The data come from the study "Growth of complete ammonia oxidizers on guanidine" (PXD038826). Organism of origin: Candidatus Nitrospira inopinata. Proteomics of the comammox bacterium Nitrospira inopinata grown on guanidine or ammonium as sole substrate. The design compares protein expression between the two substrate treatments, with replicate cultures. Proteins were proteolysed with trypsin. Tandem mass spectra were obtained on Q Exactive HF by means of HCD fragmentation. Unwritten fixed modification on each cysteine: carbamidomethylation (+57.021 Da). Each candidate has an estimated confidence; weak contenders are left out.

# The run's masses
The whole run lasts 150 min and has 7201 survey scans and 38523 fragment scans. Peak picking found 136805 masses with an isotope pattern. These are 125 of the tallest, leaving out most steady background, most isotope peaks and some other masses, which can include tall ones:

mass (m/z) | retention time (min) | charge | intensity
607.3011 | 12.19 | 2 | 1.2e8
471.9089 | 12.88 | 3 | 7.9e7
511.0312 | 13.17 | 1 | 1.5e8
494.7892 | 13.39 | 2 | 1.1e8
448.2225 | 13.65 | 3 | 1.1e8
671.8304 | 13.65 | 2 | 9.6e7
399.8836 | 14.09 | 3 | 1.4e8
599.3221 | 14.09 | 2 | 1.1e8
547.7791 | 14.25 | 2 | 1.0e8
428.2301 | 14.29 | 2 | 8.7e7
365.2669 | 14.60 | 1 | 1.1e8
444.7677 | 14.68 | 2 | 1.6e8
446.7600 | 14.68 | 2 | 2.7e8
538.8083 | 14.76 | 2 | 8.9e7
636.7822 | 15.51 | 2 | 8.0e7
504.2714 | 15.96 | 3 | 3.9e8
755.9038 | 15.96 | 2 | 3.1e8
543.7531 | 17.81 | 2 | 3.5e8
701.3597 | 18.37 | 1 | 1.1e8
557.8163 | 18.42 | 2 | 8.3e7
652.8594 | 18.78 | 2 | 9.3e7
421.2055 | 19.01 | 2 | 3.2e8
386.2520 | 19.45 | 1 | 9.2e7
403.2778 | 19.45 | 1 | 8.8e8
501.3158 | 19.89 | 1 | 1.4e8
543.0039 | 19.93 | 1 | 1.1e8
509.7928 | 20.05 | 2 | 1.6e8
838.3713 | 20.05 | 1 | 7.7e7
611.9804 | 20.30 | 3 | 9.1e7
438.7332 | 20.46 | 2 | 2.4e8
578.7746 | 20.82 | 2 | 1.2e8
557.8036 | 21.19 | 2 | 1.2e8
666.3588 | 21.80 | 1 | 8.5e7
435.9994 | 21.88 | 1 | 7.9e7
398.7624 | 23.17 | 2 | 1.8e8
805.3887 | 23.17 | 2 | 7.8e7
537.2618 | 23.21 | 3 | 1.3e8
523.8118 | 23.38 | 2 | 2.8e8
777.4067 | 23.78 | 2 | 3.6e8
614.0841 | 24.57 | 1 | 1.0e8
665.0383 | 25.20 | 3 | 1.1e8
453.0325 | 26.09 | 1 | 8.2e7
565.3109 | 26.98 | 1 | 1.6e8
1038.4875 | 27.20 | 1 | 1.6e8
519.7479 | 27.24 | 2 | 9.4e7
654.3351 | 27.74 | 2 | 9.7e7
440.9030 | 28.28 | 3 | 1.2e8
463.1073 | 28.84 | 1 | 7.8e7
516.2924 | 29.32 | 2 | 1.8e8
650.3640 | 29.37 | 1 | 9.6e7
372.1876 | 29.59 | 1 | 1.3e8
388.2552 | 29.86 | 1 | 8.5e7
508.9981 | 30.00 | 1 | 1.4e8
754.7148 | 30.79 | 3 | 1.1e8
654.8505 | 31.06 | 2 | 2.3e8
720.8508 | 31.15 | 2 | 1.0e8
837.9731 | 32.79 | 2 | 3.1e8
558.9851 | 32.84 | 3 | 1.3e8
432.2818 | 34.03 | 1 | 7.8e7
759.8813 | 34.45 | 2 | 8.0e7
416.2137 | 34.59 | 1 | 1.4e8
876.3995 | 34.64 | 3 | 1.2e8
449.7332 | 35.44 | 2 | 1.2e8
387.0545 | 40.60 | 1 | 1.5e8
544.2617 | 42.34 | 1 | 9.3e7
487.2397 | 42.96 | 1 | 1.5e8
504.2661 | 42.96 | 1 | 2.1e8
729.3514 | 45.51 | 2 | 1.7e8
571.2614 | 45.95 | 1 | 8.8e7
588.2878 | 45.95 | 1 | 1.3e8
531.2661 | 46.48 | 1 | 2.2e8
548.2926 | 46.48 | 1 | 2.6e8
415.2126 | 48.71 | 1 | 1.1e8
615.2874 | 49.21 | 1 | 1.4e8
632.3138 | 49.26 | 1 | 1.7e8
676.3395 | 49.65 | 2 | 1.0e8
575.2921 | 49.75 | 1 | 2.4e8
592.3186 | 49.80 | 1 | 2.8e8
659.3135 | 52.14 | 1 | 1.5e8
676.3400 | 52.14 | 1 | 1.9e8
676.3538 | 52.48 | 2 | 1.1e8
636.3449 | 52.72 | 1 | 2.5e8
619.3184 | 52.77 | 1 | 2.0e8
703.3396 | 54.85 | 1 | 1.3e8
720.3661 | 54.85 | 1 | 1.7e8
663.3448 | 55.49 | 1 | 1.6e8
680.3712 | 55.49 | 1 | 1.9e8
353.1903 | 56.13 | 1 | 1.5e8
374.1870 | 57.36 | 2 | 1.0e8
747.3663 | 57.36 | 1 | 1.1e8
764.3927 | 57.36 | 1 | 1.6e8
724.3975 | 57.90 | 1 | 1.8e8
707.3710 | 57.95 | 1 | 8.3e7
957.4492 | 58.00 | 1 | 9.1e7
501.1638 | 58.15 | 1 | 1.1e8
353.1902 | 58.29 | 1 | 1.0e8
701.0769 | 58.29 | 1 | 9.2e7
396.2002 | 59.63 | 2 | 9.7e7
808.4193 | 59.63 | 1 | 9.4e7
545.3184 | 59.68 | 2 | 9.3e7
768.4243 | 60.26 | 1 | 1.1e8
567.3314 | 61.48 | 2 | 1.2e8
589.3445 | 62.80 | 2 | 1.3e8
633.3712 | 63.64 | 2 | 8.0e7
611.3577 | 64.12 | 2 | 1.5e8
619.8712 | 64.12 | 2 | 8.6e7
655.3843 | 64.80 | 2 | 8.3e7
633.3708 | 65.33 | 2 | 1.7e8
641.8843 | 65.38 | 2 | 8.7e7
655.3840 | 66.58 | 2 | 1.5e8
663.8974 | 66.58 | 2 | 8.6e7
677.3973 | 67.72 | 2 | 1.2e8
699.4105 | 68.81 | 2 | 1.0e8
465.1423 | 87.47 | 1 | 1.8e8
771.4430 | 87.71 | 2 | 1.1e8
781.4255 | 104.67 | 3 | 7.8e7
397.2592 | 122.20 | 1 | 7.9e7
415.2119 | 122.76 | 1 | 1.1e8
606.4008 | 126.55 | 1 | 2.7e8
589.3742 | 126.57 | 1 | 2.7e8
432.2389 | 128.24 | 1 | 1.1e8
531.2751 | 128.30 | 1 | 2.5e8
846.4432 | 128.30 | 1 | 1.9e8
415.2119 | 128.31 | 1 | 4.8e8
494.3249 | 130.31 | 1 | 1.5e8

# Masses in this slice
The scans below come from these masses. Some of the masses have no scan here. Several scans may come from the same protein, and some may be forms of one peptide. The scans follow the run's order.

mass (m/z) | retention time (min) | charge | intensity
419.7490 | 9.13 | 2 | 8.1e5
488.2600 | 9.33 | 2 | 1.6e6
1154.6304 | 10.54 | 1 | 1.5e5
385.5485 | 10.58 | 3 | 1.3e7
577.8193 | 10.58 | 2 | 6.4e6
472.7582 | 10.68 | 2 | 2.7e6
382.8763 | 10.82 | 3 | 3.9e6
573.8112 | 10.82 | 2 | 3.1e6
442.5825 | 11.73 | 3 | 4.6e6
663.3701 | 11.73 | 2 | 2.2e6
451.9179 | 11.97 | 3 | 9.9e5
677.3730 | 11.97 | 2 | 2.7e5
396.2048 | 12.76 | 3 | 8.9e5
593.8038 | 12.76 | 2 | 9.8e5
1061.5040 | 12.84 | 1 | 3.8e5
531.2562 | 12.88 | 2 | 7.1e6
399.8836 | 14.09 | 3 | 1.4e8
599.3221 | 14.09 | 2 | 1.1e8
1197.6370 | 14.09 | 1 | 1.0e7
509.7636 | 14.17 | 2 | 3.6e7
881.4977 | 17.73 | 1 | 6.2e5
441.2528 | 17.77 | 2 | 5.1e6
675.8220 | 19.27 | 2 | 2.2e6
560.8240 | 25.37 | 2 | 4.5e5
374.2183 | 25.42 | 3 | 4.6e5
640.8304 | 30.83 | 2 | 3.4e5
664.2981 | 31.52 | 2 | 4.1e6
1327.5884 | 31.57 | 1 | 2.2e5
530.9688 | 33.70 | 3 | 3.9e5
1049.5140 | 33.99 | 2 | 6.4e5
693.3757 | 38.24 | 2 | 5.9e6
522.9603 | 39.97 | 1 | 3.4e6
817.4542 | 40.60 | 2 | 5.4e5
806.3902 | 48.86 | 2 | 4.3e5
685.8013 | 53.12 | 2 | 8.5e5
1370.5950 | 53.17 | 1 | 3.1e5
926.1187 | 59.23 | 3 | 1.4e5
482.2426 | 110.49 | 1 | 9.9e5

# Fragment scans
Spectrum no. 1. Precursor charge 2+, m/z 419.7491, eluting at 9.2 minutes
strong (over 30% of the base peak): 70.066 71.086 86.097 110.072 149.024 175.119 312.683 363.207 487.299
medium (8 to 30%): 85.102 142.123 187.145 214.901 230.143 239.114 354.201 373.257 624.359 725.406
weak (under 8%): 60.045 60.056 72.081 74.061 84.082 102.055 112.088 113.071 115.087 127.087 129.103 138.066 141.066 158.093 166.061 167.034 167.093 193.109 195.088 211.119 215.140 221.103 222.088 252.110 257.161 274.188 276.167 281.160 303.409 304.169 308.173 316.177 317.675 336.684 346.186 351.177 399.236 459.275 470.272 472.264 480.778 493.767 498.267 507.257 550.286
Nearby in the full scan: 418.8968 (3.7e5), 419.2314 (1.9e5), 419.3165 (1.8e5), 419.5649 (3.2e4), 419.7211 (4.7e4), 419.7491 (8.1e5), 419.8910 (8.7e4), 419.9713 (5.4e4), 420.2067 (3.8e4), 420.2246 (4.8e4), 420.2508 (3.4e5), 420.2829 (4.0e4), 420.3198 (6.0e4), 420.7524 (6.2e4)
Ion assignments: 175.119 = y1, 274.188 = y2, 373.257 = y3, 487.299 = y4, 624.359 = y5, 312.683 = y5 2+, 725.406 = y6, 363.207 = y6 2+, 215.140 = b2, 158.093 = y1-NH3, 257.161 = y2-NH3, 470.272 = y4-NH3, 304.169 = y5-NH3 2+, 354.201 = y6-H2O 2+, 187.145 = a2, 211.119 = internal-TH-CO, 221.103 = internal-TH-H2O, 239.114 = internal-TH, 252.110 = internal-HN, 351.177 = internal-HNV, 72.081 = imm(V), 74.061 = imm(T), 86.097 = imm(L/I), 110.072 = imm(H), 112.088 = imm(R-NH3)
ID: ITHNVVR - 0.99

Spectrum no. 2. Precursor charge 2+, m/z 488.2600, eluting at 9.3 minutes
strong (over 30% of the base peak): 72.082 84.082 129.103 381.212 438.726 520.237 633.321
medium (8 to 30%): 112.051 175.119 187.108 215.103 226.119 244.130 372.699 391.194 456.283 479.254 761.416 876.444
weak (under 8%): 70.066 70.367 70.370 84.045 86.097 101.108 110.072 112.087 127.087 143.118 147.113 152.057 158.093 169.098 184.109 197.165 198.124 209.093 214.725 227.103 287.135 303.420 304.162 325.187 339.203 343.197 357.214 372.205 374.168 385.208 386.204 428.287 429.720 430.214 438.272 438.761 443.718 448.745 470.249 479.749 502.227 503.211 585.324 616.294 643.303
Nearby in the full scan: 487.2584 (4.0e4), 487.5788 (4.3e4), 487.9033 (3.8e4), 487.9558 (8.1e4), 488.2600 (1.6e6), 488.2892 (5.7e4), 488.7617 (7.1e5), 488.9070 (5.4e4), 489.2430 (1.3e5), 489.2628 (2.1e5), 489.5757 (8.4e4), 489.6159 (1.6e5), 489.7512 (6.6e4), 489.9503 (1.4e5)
Ion assignments: 175.119 = y1, 304.162 = y2, 391.194 = y3, 520.237 = y4, 633.321 = y5, 761.416 = y6, 381.212 = y6 2+, 876.444 = y7, 438.726 = y7 2+, 215.103 = b2, 343.197 = b3, 456.283 = b4, 585.324 = b5, 158.093 = y1-NH3, 287.135 = y2-NH3, 374.168 = y3-NH3, 502.227 = y4-H2O, 503.211 = y4-NH3, 616.294 = y5-NH3, 372.205 = y6-H2O 2+, 372.699 = y6-NH3 2+, 429.720 = y7-H2O 2+, 430.214 = y7-NH3 2+, 325.187 = b3-H2O, 438.272 = b4-H2O, 187.108 = a2, 428.287 = a4, 479.254 = precursor-H2O 2+, 479.749 = precursor-NH3 2+, 244.130 = internal-DK, 357.214 = internal-DKL, 72.082 = imm(V), 84.045 = imm(E-H2O), 84.082 = imm(K-NH3), 86.097 = imm(L/I), 101.108 = imm(K), 112.087 = imm(R-NH3)
ID: VDKLESER - 0.99

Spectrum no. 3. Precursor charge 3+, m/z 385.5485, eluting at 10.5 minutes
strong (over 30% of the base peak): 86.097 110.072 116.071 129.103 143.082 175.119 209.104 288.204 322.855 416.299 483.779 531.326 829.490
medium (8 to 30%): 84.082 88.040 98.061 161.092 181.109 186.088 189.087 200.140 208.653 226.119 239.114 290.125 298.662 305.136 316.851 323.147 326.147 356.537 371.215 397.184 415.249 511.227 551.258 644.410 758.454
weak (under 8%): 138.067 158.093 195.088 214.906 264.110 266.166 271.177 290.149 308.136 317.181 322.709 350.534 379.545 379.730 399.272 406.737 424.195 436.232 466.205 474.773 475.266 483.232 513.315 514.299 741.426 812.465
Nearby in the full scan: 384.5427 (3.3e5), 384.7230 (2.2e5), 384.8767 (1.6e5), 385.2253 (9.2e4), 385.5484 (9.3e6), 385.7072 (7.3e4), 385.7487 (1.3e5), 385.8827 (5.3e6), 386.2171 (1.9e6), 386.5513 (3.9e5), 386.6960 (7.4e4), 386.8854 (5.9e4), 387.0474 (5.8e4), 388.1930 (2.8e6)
Ion assignments: 175.119 = y1, 288.204 = y2, 416.299 = y3, 208.653 = y3 2+, 531.326 = y4, 266.166 = y4 2+, 644.410 = y5, 322.709 = y5 2+, 758.454 = y6, 379.730 = y6 2+, 829.490 = y7, 415.249 = y7 2+, 483.779 = y8 2+, 322.855 = y8 3+, 356.537 = y9 3+, 189.087 = b2, 326.147 = b3, 397.184 = b4, 511.227 = b5, 158.093 = y1-NH3, 271.177 = y2-NH3, 399.272 = y3-NH3, 200.140 = y3-NH3 2+, 513.315 = y4-H2O, 514.299 = y4-NH3, 741.426 = y6-NH3, 371.215 = y6-NH3 2+, 812.465 = y7-NH3, 406.737 = y7-NH3 2+, 474.773 = y8-H2O 2+, 475.266 = y8-NH3 2+, 308.136 = b3-H2O, 161.092 = a2, 483.232 = a5, 379.545 = precursor-H2O 3+, 181.109 = internal-HA-CO, 186.088 = internal-AN, 209.104 = internal-HA, 239.114 = internal-TH, 323.147 = internal-HAN, 424.195 = internal-THAN, 436.232 = internal-HANL, 84.082 = imm(K-NH3), 86.097 = imm(L/I), 88.040 = imm(D), 110.072 = imm(H)
ID: STHANLDKIR - 0.99

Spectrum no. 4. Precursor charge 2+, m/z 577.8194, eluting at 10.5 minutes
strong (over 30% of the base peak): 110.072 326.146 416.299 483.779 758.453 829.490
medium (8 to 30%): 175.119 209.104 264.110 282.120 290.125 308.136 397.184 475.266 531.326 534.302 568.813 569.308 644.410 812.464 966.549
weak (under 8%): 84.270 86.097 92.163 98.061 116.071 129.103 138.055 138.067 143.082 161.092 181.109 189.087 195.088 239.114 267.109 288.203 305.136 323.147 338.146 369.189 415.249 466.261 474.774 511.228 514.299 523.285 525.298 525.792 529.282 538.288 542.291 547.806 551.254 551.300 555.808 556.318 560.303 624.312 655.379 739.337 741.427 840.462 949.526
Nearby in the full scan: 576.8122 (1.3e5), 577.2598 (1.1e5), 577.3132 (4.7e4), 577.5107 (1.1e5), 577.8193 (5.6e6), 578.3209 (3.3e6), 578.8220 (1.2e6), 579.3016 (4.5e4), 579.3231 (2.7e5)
Same neutral mass as scan 3, in a different charge state and at about the same time. Shared peaks include that scan's y2, y3, y4, y5, y6, y7, y7 2+ and y8 2+.
Ion assignments: 175.119 = y1, 288.203 = y2, 416.299 = y3, 531.326 = y4, 644.410 = y5, 758.453 = y6, 829.490 = y7, 415.249 = y7 2+, 966.549 = y8, 483.779 = y8 2+, 534.302 = y9 2+, 189.087 = b2, 326.146 = b3, 397.184 = b4, 511.228 = b5, 624.312 = b6, 739.337 = b7, 514.299 = y4-NH3, 741.427 = y6-NH3, 812.464 = y7-NH3, 949.526 = y8-NH3, 474.774 = y8-H2O 2+, 475.266 = y8-NH3 2+, 525.298 = y9-H2O 2+, 525.792 = y9-NH3 2+, 308.136 = b3-H2O, 161.092 = a2, 369.189 = a4, 568.813 = precursor-H2O 2+, 569.308 = precursor-NH3 2+, 181.109 = internal-HA-CO, 209.104 = internal-HA, 239.114 = internal-TH, 323.147 = internal-HAN, 86.097 = imm(L/I), 110.072 = imm(H)
ID: STHANLDKIR - 0.99

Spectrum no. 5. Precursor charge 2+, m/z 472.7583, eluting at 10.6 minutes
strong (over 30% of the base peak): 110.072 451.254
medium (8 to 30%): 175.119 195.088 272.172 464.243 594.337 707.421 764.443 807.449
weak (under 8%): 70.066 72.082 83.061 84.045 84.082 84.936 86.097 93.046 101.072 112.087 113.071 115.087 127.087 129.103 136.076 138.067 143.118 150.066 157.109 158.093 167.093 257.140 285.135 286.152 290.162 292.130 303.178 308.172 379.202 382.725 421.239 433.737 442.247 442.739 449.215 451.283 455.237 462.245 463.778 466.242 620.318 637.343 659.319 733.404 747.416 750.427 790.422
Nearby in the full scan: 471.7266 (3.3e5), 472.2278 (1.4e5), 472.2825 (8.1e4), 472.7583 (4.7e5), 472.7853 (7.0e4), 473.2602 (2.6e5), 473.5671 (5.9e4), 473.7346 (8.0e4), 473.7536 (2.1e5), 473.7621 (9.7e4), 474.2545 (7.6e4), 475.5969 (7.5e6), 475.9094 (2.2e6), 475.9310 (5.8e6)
Ion assignments: 175.119 = y1, 303.178 = y2, 466.242 = y3, 637.343 = y4, 750.427 = y5, 807.449 = y6, 195.088 = b2, 308.172 = b3, 157.109 = y1-H2O, 158.093 = y1-NH3, 286.152 = y2-NH3, 449.215 = y3-NH3, 620.318 = y4-NH3, 733.404 = y5-NH3, 790.422 = y6-NH3, 290.162 = b3-H2O, 462.245 = b4-NH3, 167.093 = a2, 464.243 = precursor-NH3 2+, 292.130 = internal-YQ, 84.045 = imm(Q-NH3), 86.097 = imm(L/I), 101.072 = imm(Q), 110.072 = imm(H), 112.087 = imm(R-NH3), 136.076 = imm(Y)
ID: HGLK(+43.01)YQR - 0.90

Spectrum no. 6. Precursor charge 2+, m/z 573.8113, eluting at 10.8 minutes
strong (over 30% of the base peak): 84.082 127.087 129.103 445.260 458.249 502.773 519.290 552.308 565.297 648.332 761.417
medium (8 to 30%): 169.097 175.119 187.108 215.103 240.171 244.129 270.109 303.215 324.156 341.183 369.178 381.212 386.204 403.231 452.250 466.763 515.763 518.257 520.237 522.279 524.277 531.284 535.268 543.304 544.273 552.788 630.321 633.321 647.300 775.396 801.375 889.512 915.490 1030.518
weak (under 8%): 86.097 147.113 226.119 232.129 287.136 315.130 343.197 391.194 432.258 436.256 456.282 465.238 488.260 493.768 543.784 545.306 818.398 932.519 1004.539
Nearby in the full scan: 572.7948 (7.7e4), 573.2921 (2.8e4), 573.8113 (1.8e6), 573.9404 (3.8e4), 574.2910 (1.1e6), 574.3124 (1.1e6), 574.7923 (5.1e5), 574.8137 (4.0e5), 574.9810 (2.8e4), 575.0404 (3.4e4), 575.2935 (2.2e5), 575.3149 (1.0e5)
Relative to scan 2, the neutral mass is about 171.10 Da heavier. Shared peaks include that scan's b2. Shifted by that mass, divided by the ion's charge: that scan's y6 to 932.519 (y7 here), y6 2+ to 466.763 (y7 2+ here), y7 2+ to 524.277 (y8 2+ here).
Ion assignments: 147.113 = y1, 303.215 = y2, 432.258 = y3, 519.290 = y4, 648.332 = y5, 761.417 = y6, 381.212 = y6 2+, 932.519 = y7, 466.763 = y7 2+, 524.277 = y8 2+, 215.103 = b2, 386.204 = b3, 129.103 = y1-H2O, 630.321 = y5-H2O, 915.490 = y7-NH3, 458.249 = y7-NH3 2+, 1030.518 = y8-NH3, 515.763 = y8-NH3 2+, 369.178 = b3-NH3, 187.108 = a2, 565.297 = precursor-NH3 2+, 287.136 = internal-DK(+43.01), 84.082 = imm(K-NH3), 86.097 = imm(L/I)
ID: VDK(+43.01)LESERK - 0.85

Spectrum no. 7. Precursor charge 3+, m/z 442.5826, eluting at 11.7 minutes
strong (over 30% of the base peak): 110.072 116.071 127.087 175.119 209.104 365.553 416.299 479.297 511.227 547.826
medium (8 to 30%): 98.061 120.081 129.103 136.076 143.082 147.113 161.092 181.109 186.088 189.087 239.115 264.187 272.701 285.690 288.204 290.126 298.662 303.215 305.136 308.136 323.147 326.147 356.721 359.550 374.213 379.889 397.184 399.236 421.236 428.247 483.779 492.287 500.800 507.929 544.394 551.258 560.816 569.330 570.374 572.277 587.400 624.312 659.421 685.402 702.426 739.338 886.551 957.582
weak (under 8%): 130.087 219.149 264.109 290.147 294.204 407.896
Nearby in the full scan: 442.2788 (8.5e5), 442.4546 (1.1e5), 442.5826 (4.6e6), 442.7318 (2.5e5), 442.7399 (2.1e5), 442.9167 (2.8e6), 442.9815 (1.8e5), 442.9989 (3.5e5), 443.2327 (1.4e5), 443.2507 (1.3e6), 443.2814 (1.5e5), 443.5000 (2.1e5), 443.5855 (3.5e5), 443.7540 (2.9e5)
Relative to scan 4, the neutral mass is about 171.10 Da heavier. Recurring here: that scan's b2, b3, b4, b5, b6 and b7. Shifted by that mass, divided by the ion's charge: that scan's y3 to 587.400 (y4 here), y4 to 702.426 (y5 here), y7 2+ to 500.800 (y8 2+ here), y8 2+ to 569.330 (y9 2+ here).
Ion assignments: 147.113 = y1, 303.215 = y2, 416.299 = y3, 587.400 = y4, 294.204 = y4 2+, 702.426 = y5, 500.800 = y8 2+, 569.330 = y9 2+, 379.889 = y9 3+, 189.087 = b2, 326.147 = b3, 397.184 = b4, 511.227 = b5, 624.312 = b6, 739.338 = b7, 129.103 = y1-H2O, 130.087 = y1-NH3, 570.374 = y4-NH3, 285.690 = y4-NH3 2+, 685.402 = y5-NH3, 492.287 = y8-NH3 2+, 560.816 = y9-NH3 2+, 308.136 = b3-H2O, 161.092 = a2, 323.147 = internal-HAN, 110.072 = imm(H)
ID: STHANLDK(+43.01)IRK - 0.90

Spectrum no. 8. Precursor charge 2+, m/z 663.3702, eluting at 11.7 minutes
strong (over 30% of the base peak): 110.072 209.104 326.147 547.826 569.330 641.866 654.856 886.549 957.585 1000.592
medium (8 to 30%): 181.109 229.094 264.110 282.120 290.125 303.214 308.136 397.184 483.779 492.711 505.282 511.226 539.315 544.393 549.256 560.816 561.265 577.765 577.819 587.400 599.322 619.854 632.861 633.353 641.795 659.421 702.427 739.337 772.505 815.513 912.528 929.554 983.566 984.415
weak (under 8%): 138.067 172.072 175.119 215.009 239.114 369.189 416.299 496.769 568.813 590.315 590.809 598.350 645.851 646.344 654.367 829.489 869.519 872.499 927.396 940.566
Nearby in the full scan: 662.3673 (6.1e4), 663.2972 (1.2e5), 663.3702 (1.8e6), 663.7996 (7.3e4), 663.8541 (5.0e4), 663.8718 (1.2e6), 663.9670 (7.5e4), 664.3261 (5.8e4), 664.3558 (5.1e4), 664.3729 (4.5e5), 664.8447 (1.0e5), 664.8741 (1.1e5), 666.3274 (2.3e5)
Same neutral mass as scan 7, at another charge and at about the same time. Recurring here: that scan's b4, b5, b7, y2, y3, y4, y5 and y9 2+.
Ion assignments: 303.214 = y2, 416.299 = y3, 587.400 = y4, 702.427 = y5, 815.513 = y6, 929.554 = y7, 1000.592 = y8, 569.330 = y9 2+, 619.854 = y10 2+, 326.147 = b3, 397.184 = b4, 511.226 = b5, 739.337 = b7, 590.315 = b10 2+, 912.528 = y7-NH3, 983.566 = y8-NH3, 560.816 = y9-NH3 2+, 308.136 = b3-H2O, 369.189 = a4, 654.367 = precursor-H2O 2+, 654.856 = precursor-NH3 2+, 181.109 = internal-HA-CO, 209.104 = internal-HA, 239.114 = internal-TH, 110.072 = imm(H)
ID: STHANLDK(+43.01)IRK - 0.90

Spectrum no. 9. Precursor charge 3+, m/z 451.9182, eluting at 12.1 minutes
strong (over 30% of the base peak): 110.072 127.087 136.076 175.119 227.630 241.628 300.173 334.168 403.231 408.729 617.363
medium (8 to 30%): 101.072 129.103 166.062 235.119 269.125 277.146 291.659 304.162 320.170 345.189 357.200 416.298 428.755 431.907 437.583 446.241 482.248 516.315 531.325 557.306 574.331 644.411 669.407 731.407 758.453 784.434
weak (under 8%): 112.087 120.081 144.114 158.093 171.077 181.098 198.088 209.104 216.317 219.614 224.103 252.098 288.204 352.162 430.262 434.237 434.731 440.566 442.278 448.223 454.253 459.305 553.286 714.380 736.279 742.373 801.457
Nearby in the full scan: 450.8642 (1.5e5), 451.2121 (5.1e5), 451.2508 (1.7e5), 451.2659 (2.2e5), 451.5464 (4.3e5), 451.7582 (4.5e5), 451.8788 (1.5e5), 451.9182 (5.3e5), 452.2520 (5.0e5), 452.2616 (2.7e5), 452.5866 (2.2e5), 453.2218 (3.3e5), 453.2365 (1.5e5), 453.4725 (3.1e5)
Ion assignments: 175.119 = y1, 288.204 = y2, 459.305 = y3, 574.331 = y4, 801.457 = y6, 345.189 = b3, 482.248 = b4, 241.628 = b4 2+, 553.286 = b5, 277.146 = b5 2+, 334.168 = b6 2+, 448.223 = b8 2+, 158.093 = y1-NH3, 442.278 = y3-NH3, 557.306 = y4-NH3, 669.407 = y5-H2O, 784.434 = y6-NH3, 454.253 = a4, 446.241 = precursor-NH3 3+, 110.072 = imm(H), 112.087 = imm(R-NH3)
ID: RSTHANLDK(+43.01)IR - 0.90

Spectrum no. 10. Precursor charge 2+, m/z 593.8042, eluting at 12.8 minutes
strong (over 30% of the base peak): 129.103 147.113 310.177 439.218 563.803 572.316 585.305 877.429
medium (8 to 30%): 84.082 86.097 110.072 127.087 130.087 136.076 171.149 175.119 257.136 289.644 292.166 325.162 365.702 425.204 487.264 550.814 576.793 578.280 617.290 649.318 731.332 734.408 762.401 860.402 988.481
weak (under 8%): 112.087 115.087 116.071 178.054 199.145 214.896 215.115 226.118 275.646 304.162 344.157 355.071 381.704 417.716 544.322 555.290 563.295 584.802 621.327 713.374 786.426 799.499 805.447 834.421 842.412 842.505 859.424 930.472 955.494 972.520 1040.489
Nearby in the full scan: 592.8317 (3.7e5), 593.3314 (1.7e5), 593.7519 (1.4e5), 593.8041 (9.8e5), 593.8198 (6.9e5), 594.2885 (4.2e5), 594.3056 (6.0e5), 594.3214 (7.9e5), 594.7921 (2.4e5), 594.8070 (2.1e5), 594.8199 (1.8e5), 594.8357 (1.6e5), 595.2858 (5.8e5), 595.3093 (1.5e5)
Ion assignments: 147.113 = y1, 310.177 = y2, 425.204 = y3, 930.472 = y8, 257.136 = b2, 578.280 = b5, 289.644 = b5 2+, 649.318 = b6, 325.162 = b6 2+, 762.401 = b7, 381.704 = b7 2+, 877.429 = b8, 439.218 = b8 2+, 1040.489 = b9, 129.103 = y1-H2O, 130.087 = y1-NH3, 292.166 = y2-H2O, 859.424 = b8-H2O, 860.402 = b8-NH3, 621.327 = a6, 734.408 = a7, 584.802 = precursor-H2O 2+, 84.082 = imm(K-NH3), 86.097 = imm(L/I), 110.072 = imm(H), 112.087 = imm(R-NH3), 136.076 = imm(Y)
ID: (+43.01)-GRPSHALDYK - 0.35

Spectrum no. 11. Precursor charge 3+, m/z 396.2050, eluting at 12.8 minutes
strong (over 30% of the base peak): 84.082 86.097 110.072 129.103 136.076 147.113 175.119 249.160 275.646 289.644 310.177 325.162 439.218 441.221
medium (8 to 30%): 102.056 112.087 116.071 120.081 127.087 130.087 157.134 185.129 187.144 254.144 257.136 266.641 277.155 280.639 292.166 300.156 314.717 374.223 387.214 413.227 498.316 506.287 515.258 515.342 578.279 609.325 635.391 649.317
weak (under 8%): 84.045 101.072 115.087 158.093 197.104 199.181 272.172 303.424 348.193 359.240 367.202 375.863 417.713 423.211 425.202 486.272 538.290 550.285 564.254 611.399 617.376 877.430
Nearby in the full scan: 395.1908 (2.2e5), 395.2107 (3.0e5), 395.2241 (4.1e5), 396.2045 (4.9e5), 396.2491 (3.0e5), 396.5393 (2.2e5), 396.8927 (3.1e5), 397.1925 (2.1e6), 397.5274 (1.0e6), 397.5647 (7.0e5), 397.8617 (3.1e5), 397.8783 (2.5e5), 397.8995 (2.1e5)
Ion assignments: 147.113 = y1, 310.177 = y2, 425.202 = y3, 538.290 = y4, 609.325 = y5, 257.136 = b2, 441.221 = b4, 578.279 = b5, 289.644 = b5 2+, 649.317 = b6, 325.162 = b6 2+, 877.430 = b8, 439.218 = b8 2+, 129.103 = y1-H2O, 130.087 = y1-NH3, 292.166 = y2-H2O, 423.211 = b4-H2O, 280.639 = b5-H2O 2+, 413.227 = a4, 550.285 = a5, 157.134 = internal-AL-CO, 185.129 = internal-AL, 300.156 = internal-ALD, 84.082 = imm(K-NH3), 86.097 = imm(L/I), 110.072 = imm(H), 112.087 = imm(R-NH3), 136.076 = imm(Y)
ID: (+43.01)-GRPSHALDYK - 0.70

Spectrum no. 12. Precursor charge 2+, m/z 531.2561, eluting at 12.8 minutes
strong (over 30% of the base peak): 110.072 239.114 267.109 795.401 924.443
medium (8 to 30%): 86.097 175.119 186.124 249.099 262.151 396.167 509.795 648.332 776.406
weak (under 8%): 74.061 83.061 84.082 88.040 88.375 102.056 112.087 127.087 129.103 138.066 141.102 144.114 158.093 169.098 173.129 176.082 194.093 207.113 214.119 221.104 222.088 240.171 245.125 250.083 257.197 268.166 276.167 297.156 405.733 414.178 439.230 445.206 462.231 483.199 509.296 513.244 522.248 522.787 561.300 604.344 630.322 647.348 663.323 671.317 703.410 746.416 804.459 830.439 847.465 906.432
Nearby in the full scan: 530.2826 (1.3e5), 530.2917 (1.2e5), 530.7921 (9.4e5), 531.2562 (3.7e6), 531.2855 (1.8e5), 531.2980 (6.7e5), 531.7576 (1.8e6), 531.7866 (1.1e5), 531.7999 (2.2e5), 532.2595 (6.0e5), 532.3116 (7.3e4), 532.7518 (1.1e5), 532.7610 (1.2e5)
Ion assignments: 175.119 = y1, 262.151 = y2, 462.231 = y4, 561.300 = y5, 648.332 = y6, 795.401 = y7, 924.443 = y8, 267.109 = b2, 414.178 = b3, 671.317 = b6, 158.093 = y1-NH3, 245.125 = y2-NH3, 445.206 = y4-NH3, 630.322 = y6-H2O, 906.432 = y8-H2O, 249.099 = b2-H2O, 396.167 = b3-H2O, 483.199 = b4-H2O, 239.114 = a2, 522.248 = precursor-H2O 2+, 102.056 = imm(E), 110.072 = imm(H), 112.087 = imm(R-NH3)
ID: HEFSVAESR - 0.99

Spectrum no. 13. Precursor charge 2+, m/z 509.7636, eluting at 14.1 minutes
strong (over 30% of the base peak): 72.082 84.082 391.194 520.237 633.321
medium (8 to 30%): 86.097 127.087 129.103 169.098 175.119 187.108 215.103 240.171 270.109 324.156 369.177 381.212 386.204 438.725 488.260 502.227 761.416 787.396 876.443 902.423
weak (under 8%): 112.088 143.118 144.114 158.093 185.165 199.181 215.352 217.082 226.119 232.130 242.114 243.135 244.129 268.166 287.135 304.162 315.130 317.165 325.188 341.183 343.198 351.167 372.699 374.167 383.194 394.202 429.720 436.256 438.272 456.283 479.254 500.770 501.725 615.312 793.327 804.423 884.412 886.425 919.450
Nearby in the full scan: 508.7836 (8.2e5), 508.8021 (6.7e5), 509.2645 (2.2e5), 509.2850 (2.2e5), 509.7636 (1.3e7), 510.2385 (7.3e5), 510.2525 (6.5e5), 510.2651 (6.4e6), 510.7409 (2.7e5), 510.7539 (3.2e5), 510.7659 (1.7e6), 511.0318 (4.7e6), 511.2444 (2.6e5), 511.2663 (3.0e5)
Relative to scan 2, this peptide measures about 43.01 Da heavier. The peaks in common include that scan's b2, y1, y2, y3, y4 and y5. Moved by the same mass: that scan's b3 to 386.204, y6 to 804.423, y7 to 919.450.
Ion assignments: 175.119 = y1, 304.162 = y2, 391.194 = y3, 520.237 = y4, 633.321 = y5, 317.165 = y5 2+, 804.423 = y6, 919.450 = y7, 215.103 = b2, 386.204 = b3, 158.093 = y1-NH3, 287.135 = y2-NH3, 374.167 = y3-NH3, 502.227 = y4-H2O, 615.312 = y5-H2O, 787.396 = y6-NH3, 394.202 = y6-NH3 2+, 902.423 = y7-NH3, 369.177 = b3-NH3, 187.108 = a2, 217.082 = internal-ES, 243.135 = internal-LE, 72.082 = imm(V), 86.097 = imm(L/I), 112.088 = imm(R-NH3)
ID: VDK(+43.01)LESER - 0.60; else (+43.01)-VDKLESER - 0.25
Positional isomers that this scan does not fully resolve.

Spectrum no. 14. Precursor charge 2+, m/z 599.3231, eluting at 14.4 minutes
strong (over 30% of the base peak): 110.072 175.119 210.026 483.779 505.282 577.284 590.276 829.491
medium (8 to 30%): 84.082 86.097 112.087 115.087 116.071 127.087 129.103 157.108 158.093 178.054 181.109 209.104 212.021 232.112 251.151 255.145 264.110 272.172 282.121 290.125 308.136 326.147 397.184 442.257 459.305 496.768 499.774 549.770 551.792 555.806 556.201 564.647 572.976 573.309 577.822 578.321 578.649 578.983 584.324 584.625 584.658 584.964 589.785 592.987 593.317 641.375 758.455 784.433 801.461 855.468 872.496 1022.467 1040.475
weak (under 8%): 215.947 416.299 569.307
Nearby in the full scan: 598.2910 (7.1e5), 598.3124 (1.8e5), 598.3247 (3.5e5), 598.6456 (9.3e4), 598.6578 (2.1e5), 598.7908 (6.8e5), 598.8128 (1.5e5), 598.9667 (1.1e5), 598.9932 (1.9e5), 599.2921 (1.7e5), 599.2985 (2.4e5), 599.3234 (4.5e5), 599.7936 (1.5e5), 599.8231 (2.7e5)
Against scan 4, this peptide measures about 43.01 Da heavier. Shared peaks include scan 4's b3, b4 and y1. Shifted by that mass, divided by the ion's charge: that scan's y3 to 459.305, y6 to 801.461, y7 to 872.496, y8 2+ to 505.282, y9 2+ to 555.806.
Ion assignments: 175.119 = y1, 459.305 = y3, 801.461 = y6, 872.496 = y7, 505.282 = y8 2+, 555.806 = y9 2+, 326.147 = b3, 397.184 = b4, 157.108 = y1-H2O, 158.093 = y1-NH3, 784.433 = y6-NH3, 855.468 = y7-NH3, 496.768 = y8-NH3 2+, 308.136 = b3-H2O, 86.097 = imm(L/I), 110.072 = imm(H), 112.087 = imm(R-NH3)
ID: STHANLDK(+43.01)IR - 0.85

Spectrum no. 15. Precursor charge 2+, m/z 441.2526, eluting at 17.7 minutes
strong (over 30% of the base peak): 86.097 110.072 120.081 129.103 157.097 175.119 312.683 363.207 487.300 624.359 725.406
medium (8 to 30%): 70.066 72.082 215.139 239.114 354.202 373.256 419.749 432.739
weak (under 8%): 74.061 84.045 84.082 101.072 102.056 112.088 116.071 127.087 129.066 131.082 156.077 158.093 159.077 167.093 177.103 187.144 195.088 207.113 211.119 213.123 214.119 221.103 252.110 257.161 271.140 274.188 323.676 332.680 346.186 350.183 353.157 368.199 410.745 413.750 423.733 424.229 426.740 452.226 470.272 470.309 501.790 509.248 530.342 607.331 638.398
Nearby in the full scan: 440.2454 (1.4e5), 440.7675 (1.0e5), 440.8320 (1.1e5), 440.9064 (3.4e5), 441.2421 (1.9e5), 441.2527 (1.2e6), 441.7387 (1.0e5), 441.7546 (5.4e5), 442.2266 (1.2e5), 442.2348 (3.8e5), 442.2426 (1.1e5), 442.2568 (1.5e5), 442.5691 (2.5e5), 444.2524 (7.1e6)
Relative to scan 1, the neutral mass is about 43.01 Da heavier. The peaks in common include scan 1's y1, y2, y3, y4, y5, y5 2+, y6 and y6 2+.
Ion assignments: 175.119 = y1, 274.188 = y2, 373.256 = y3, 487.300 = y4, 624.359 = y5, 312.683 = y5 2+, 725.406 = y6, 363.207 = y6 2+, 157.097 = b1, 509.248 = b4, 158.093 = y1-NH3, 257.161 = y2-NH3, 470.272 = y4-NH3, 607.331 = y5-NH3, 129.103 = a1, 432.739 = precursor-NH3 2+, 211.119 = internal-TH-CO, 214.119 = internal-NV, 221.103 = internal-TH-H2O, 239.114 = internal-TH, 252.110 = internal-HN, 353.157 = internal-THN, 452.226 = internal-THNV, 72.082 = imm(V), 74.061 = imm(T), 86.097 = imm(L/I), 110.072 = imm(H), 112.088 = imm(R-NH3)
ID: (+43.01)-ITHNVVR - 0.90

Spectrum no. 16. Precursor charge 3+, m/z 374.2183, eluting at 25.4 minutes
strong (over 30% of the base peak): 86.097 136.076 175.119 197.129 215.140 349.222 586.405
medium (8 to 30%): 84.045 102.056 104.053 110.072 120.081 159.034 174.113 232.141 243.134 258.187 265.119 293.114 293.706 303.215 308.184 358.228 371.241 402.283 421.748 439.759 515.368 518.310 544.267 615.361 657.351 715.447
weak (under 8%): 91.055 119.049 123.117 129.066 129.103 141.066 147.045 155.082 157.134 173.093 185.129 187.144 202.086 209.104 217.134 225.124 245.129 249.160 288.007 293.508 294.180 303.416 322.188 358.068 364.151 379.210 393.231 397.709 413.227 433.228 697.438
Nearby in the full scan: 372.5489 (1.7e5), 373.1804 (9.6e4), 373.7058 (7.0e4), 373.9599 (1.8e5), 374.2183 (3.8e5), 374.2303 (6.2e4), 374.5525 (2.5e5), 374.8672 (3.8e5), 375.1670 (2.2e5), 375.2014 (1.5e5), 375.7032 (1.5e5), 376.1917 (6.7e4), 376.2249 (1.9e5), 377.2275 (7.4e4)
Ion assignments: 175.119 = y1, 303.215 = y2, 402.283 = y3, 515.368 = y4, 258.187 = y4 2+, 586.405 = y5, 293.706 = y5 2+, 715.447 = y6, 358.228 = y6 2+, 439.759 = y7 2+, 293.508 = y7 3+, 243.134 = b2, 697.438 = y6-H2O, 349.222 = y6-H2O 2+, 225.124 = b2-H2O, 102.056 = a1, 215.140 = a2, 157.134 = internal-AL-CO, 185.129 = internal-AL, 265.119 = internal-YE-CO, 293.114 = internal-YE, 364.151 = internal-YEA, 84.045 = imm(E-H2O), 86.097 = imm(L/I), 136.076 = imm(Y)
ID: ELYEALVKR - 0.99

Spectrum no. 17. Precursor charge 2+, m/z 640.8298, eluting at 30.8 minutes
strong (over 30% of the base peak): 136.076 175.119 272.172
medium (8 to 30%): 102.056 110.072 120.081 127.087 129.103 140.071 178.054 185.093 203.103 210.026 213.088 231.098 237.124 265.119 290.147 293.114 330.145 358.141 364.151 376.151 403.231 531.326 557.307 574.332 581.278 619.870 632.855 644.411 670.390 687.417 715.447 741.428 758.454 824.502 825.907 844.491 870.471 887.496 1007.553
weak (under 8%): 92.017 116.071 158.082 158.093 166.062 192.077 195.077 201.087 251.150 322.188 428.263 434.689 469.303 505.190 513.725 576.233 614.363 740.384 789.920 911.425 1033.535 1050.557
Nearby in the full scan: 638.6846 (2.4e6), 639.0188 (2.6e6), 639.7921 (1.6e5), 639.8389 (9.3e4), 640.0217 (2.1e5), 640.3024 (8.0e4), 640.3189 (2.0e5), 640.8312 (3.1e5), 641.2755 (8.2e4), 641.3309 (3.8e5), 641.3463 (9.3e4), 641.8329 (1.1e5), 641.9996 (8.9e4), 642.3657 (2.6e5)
Ion assignments: 175.119 = y1, 290.147 = y2, 403.231 = y3, 574.332 = y4, 687.417 = y5, 758.454 = y6, 887.496 = y7, 1050.557 = y8, 231.098 = b2, 158.093 = y1-NH3, 557.307 = y4-NH3, 670.390 = y5-NH3, 741.428 = y6-NH3, 870.471 = y7-NH3, 1033.535 = y8-NH3, 213.088 = b2-H2O, 376.151 = b3-H2O, 505.190 = b4-H2O, 576.233 = b5-H2O, 102.056 = a1, 203.103 = a2, 201.087 = internal-EA, 237.124 = internal-TY-CO, 265.119 = internal-TY, 293.114 = internal-YE, 364.151 = internal-YEA, 136.076 = imm(Y)
ID: ETYEALK(+43.01)IDR - 0.90

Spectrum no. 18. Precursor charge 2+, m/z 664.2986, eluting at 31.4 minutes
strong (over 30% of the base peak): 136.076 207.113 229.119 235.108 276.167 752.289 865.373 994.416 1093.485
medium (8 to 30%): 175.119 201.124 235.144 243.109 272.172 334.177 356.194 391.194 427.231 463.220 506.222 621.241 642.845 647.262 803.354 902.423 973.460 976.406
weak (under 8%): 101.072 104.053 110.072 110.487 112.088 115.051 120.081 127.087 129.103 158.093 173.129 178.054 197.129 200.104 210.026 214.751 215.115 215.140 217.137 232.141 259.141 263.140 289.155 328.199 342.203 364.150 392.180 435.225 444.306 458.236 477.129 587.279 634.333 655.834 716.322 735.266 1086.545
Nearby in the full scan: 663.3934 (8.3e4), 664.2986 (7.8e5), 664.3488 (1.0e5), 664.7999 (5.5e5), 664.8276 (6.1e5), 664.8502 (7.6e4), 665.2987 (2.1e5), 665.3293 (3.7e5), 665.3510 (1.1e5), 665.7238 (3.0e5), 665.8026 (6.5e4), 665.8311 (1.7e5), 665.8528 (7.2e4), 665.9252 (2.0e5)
Ion assignments: 175.119 = y1, 276.167 = y2, 391.194 = y3, 506.222 = y4, 752.289 = y6, 865.373 = y7, 994.416 = y8, 1093.485 = y9, 235.108 = b2, 334.177 = b3, 463.220 = b4, 158.093 = y1-NH3, 259.141 = y2-NH3, 735.266 = y6-NH3, 976.406 = y8-H2O, 207.113 = a2, 435.225 = a4, 201.124 = internal-VE-CO, 229.119 = internal-VE, 235.144 = internal-YV-CO, 263.140 = internal-YV, 342.203 = internal-VEI, 392.180 = internal-YVE, 477.129 = internal-MDDD, 104.053 = imm(M), 112.088 = imm(R-NH3), 136.076 = imm(Y)
ID: AYVEIMDDDTR - 0.99

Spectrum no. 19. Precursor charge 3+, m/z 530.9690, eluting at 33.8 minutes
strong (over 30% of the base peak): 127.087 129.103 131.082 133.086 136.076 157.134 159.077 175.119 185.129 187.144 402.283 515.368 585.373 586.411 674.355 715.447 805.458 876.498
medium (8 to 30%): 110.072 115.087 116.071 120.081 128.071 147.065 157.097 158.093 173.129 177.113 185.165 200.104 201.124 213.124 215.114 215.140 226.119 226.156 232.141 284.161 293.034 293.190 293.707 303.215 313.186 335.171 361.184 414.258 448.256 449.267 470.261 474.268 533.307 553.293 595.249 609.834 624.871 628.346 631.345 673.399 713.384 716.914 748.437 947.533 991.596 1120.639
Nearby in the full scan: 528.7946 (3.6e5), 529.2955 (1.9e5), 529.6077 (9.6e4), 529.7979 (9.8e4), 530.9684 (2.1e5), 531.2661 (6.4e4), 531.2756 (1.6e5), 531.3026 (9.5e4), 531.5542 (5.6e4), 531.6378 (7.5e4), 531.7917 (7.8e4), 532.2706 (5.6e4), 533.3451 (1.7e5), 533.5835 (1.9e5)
Compared with scan 16, the neutral mass is about 470.25 Da heavier. Shared peaks include scan 16's y1, y2, y3, y4, y5 2+ and y6. Moved by the same mass: scan 16's b2 to 713.384 (b7 here).
Ion assignments: 175.119 = y1, 303.215 = y2, 402.283 = y3, 515.368 = y4, 293.707 = y5 2+, 715.447 = y6, 991.596 = y8, 1120.639 = y9, 624.871 = y10 2+, 673.399 = y11 2+, 449.267 = y11 3+, 716.914 = y12 2+, 159.077 = b2, 713.384 = b7, 158.093 = y1-NH3, 131.082 = a2, 631.345 = internal-PKELY, 136.076 = imm(Y)
ID: SASPKELYEALVKR - 0.99
Probable second peptide in the scan: LAAGYPLSIR, 2+, precursor 530.81. Ions: 185.129 = b2, 313.186 = b4, 585.373 = y5, 748.437 = y6, 805.458 = y7, 876.498 = y8, 947.533 = y9

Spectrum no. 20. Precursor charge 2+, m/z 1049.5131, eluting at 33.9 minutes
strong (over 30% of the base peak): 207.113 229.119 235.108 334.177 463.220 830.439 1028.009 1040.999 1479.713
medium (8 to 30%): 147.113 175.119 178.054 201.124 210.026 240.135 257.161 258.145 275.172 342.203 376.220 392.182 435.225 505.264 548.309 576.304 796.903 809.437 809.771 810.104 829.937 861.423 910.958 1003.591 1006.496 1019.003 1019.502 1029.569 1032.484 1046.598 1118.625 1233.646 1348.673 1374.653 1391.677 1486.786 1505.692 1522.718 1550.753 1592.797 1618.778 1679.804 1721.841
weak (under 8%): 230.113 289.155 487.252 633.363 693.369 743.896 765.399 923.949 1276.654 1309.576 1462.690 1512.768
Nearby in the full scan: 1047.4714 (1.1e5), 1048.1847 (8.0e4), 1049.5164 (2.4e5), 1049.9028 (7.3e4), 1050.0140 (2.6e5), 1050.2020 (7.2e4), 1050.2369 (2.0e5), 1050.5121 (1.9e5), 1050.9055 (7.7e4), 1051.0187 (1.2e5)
Ion assignments: no assignments
ID: no peptide assigned

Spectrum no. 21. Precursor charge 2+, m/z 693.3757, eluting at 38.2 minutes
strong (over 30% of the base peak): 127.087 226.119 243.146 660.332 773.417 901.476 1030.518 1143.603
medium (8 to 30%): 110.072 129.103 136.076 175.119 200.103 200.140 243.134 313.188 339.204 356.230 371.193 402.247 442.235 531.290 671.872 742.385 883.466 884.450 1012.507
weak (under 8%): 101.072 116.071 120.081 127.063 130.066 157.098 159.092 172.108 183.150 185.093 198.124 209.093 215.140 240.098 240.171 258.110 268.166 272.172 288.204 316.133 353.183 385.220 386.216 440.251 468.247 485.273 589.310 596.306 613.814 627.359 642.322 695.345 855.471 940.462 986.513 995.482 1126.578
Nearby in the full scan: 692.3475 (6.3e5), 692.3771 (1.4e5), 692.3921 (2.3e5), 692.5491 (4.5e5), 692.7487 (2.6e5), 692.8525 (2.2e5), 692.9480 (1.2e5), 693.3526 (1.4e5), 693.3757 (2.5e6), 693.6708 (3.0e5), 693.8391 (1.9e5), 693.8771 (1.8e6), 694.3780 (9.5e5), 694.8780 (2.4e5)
Ion assignments: 175.119 = y1, 288.204 = y2, 402.247 = y3, 531.290 = y4, 660.332 = y5, 773.417 = y6, 901.476 = y7, 1030.518 = y8, 1143.603 = y9, 243.146 = b2, 356.230 = b3, 485.273 = b4, 385.220 = y3-NH3, 642.322 = y5-H2O, 883.466 = y7-H2O, 884.450 = y7-NH3, 442.235 = y7-H2O 2+, 1012.507 = y8-H2O, 1126.578 = y9-NH3, 226.119 = b2-NH3, 339.204 = b3-NH3, 468.247 = b4-NH3, 596.306 = b5-NH3, 215.140 = internal-LE-CO, 240.098 = internal-EQ-H2O, 243.134 = internal-LE, 258.110 = internal-EQ, 353.183 = internal-LEQ-H2O, 371.193 = internal-LEQ, 101.072 = imm(Q)
ID: AK(+43.01)LEQIEENLR - 0.80; else (+43.01)-AKLEQIEENLR - 0.10
Positional isomers that this scan does not fully resolve.

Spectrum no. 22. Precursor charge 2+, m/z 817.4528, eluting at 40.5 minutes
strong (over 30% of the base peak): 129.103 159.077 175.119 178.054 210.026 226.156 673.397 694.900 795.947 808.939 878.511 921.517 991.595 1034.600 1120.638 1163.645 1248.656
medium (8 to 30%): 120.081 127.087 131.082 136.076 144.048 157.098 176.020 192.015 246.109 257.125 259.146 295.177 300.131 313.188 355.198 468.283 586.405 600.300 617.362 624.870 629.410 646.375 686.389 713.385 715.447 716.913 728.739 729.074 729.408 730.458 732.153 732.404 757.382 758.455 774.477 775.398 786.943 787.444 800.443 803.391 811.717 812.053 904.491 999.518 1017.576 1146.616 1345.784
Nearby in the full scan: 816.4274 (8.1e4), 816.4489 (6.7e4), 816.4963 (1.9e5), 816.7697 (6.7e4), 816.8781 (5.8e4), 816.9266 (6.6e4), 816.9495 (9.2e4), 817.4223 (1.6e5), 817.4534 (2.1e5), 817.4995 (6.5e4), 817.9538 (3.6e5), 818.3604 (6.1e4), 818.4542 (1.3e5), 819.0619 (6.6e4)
Against scan 19, this peptide measures about 43.01 Da heavier. Shared peaks include that scan's b2, b7 and y1. Shifted by that mass, divided by the ion's charge: scan 19's y6 to 758.455, y8 to 1034.600, y9 to 1163.645, y10 2+ to 646.375, y11 2+ to 694.900.
Ion assignments: 175.119 = y1, 629.410 = y5, 758.455 = y6, 921.517 = y7, 1034.600 = y8, 1163.645 = y9, 646.375 = y10 2+, 694.900 = y11 2+, 159.077 = b2, 246.109 = b3, 600.300 = b6, 713.385 = b7, 904.491 = y7-NH3, 1017.576 = y8-NH3, 1146.616 = y9-NH3, 686.389 = y11-NH3 2+, 729.408 = y12-H2O 2+, 131.082 = a2, 808.939 = precursor-NH3 2+, 295.177 = internal-SPK-H2O, 313.188 = internal-SPK, 355.198 = internal-PKE, 468.283 = internal-PKEL, 136.076 = imm(Y)
ID: SASPKELYEALVK(+43.01)R - 0.65

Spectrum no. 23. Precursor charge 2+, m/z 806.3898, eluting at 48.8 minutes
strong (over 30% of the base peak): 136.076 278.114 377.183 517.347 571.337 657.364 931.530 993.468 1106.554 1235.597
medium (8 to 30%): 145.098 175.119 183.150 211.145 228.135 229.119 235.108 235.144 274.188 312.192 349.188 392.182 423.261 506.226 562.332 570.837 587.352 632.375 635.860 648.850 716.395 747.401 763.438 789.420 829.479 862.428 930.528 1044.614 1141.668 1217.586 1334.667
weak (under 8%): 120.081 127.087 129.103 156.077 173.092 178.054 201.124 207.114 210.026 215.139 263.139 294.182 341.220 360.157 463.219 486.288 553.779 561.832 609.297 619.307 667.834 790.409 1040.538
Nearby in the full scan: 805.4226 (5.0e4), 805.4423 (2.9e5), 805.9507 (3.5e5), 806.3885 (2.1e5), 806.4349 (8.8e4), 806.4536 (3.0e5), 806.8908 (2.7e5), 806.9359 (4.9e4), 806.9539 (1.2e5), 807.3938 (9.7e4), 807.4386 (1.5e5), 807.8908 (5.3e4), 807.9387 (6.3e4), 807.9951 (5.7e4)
Ion assignments: 517.347 = y4, 632.375 = y5, 747.401 = y6, 862.428 = y7, 993.468 = y8, 1106.554 = y9, 553.779 = y9 2+, 1235.597 = y10, 1334.667 = y11, 667.834 = y11 2+, 278.114 = b2, 377.183 = b3, 506.226 = b4, 619.307 = b5, 129.103 = y1-H2O, 1217.586 = y10-H2O, 609.297 = y10-H2O 2+, 349.188 = a3, 201.124 = internal-VE-CO, 229.119 = internal-VE, 235.144 = internal-YV-CO, 263.139 = internal-YV, 360.157 = internal-IMD, 392.182 = internal-YVE, 136.076 = imm(Y)
ID: (+43.01)-AYVEIMDDDTRLK - 0.70

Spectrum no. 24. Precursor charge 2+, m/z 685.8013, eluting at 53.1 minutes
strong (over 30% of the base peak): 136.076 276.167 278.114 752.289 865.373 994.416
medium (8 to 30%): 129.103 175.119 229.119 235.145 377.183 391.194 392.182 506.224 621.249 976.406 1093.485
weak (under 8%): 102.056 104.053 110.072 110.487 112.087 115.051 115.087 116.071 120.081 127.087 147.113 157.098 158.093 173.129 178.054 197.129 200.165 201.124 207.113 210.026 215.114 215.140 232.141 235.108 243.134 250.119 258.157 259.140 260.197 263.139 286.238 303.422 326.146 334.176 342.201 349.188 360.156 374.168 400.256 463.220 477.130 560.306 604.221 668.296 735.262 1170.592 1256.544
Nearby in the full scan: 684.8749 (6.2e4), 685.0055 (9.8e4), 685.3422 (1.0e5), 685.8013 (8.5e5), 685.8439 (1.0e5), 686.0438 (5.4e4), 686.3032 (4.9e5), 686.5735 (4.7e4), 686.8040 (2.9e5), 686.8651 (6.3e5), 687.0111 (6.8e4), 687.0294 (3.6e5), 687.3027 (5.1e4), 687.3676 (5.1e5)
Against scan 18, this peptide measures about 43.01 Da heavier. Recurring here: that scan's y1, y2, y3, y6, y8 and y9. Shifted by that mass: that scan's b2 to 278.114, b3 to 377.183, b4 to 506.224.
Ion assignments: 175.119 = y1, 276.167 = y2, 391.194 = y3, 621.249 = y5, 752.289 = y6, 994.416 = y8, 1093.485 = y9, 1256.544 = y10, 115.051 = b1, 278.114 = b2, 377.183 = b3, 506.224 = b4, 865.373 = b7, 158.093 = y1-NH3, 258.157 = y2-H2O, 259.140 = y2-NH3, 374.168 = y3-NH3, 604.221 = y5-NH3, 735.262 = y6-NH3, 976.406 = y8-H2O, 250.119 = a2, 349.188 = a3, 201.124 = internal-VE-CO, 215.140 = internal-EI-CO, 229.119 = internal-VE, 235.145 = internal-YV-CO, 243.134 = internal-EI, 263.139 = internal-YV, 342.201 = internal-VEI, 360.156 = internal-IMD, 392.182 = internal-YVE, 477.130 = internal-MDDD, 102.056 = imm(E), 104.053 = imm(M), 112.087 = imm(R-NH3), 136.076 = imm(Y)
ID: (+43.01)-AYVEIMDDDTR - 0.85

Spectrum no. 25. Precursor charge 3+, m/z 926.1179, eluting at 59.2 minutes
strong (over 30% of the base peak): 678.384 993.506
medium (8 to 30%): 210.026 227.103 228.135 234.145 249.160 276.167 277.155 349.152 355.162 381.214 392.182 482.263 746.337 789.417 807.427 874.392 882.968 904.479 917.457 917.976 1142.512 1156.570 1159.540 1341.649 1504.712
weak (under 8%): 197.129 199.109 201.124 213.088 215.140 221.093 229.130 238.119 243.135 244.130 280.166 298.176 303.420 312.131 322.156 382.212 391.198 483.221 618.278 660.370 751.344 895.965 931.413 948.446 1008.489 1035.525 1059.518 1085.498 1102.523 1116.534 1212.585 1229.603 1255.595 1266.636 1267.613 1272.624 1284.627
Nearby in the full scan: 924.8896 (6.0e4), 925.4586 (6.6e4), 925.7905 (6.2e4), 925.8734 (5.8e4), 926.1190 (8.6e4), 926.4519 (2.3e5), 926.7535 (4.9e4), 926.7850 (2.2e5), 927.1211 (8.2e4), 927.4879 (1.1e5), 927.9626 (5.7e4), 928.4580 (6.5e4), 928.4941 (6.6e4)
Ion assignments: 234.145 = y2, 381.214 = y3, 482.263 = y4, 678.384 = y6, 807.427 = y7, 993.506 = y8, 1156.570 = y9, 1284.627 = y10, 1341.649 = y11, 1504.712 = y12, 277.155 = b2, 392.182 = b3, 618.278 = b5, 746.337 = b6, 874.392 = b8, 931.413 = b9, 1102.523 = b10, 1159.540 = b11, 1272.624 = b12, 660.370 = y6-H2O, 789.417 = y7-H2O, 1267.613 = y10-NH3, 1085.498 = b10-NH3, 1142.512 = b11-NH3, 1255.595 = b12-NH3, 249.160 = a2, 197.129 = internal-PV, 199.109 = internal-PE-CO, 201.124 = internal-VT, 213.088 = internal-DP, 221.093 = internal-YG, 227.103 = internal-PE, 229.130 = internal-GK(+43.01), 280.166 = internal-PVT-H2O, 298.176 = internal-PVT, 349.152 = internal-YGQ, 355.162 = internal-PEQ, 391.198 = internal-GIYG, 483.221 = internal-PEQGA
ID: YLDPEQGAGK(+43.01)GIYGQYWEPVTFSK - 0.90

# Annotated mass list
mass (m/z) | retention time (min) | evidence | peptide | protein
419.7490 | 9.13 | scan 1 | ITHNVVR | hao
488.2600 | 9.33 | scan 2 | VDKLESER | hao
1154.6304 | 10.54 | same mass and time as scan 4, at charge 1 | STHANLDKIR | hao
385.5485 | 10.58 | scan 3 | STHANLDKIR | hao
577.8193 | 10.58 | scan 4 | STHANLDKIR | hao
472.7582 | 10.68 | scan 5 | HGLK(+43.01)YQR | hao
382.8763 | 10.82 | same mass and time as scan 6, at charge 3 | VDK(+43.01)LESERK | hao
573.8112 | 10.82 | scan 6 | VDK(+43.01)LESERK | hao
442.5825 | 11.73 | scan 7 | STHANLDK(+43.01)IRK | hao
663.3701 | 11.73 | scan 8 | STHANLDK(+43.01)IRK | hao
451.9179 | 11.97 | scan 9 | RSTHANLDK(+43.01)IR | hao
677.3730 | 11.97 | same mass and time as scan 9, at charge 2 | RSTHANLDK(+43.01)IR | hao
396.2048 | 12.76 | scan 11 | (+43.01)-GRPSHALDYK (uncertain) | hao, if the peptide is right
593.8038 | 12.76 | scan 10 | (+43.01)-GRPSHALDYK (only a guess) | hao, if the peptide is right
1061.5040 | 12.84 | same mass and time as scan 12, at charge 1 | HEFSVAESR | hao
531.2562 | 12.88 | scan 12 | HEFSVAESR | hao
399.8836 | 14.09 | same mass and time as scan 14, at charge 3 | STHANLDK(+43.01)IR | hao
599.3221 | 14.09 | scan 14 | STHANLDK(+43.01)IR | hao
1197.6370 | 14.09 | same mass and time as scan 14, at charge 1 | STHANLDK(+43.01)IR | hao
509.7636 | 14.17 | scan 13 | VDK(+43.01)LESER (site uncertain) | hao
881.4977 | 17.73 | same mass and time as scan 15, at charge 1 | (+43.01)-ITHNVVR | hao
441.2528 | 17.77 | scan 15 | (+43.01)-ITHNVVR | hao
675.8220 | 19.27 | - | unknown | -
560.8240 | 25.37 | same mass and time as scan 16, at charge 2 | ELYEALVKR | hao
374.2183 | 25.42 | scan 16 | ELYEALVKR | hao
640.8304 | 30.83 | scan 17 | ETYEALK(+43.01)IDR | hao
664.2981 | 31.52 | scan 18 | AYVEIMDDDTR | hao
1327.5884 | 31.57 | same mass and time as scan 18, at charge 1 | AYVEIMDDDTR | hao
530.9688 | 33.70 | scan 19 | SASPKELYEALVKR | hao
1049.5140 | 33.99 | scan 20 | unknown | -
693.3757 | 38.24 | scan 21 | AK(+43.01)LEQIEENLR (site uncertain) | hao
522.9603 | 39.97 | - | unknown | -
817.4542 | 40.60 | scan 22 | SASPKELYEALVK(+43.01)R (uncertain) | hao, if the peptide is right
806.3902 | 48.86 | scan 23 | (+43.01)-AYVEIMDDDTRLK (uncertain) | hao, if the peptide is right
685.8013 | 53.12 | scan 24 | (+43.01)-AYVEIMDDDTR | hao
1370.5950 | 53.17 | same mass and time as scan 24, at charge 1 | (+43.01)-AYVEIMDDDTR | hao
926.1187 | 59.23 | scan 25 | YLDPEQGAGK(+43.01)GIYGQYWEPVTFSK | hao
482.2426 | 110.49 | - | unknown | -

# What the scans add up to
- Scans 1, 2, 3, 4, 5, 6, 7, 8, 9, 12, 13, 14, 15, 16, 17, 18, 19, 21, 24 and 25: 14 peptides of Hydroxylamine dehydrogenase (hao, A0A0S4KTM8, Candidatus Nitrospira). These scans cover residues 32-79, 119-130, 142-152, 269-277, 302-308, 344-350, 499-509 and 520-528 of its 569 residues. Scans 10, 11, 22 and 23 may belong here too.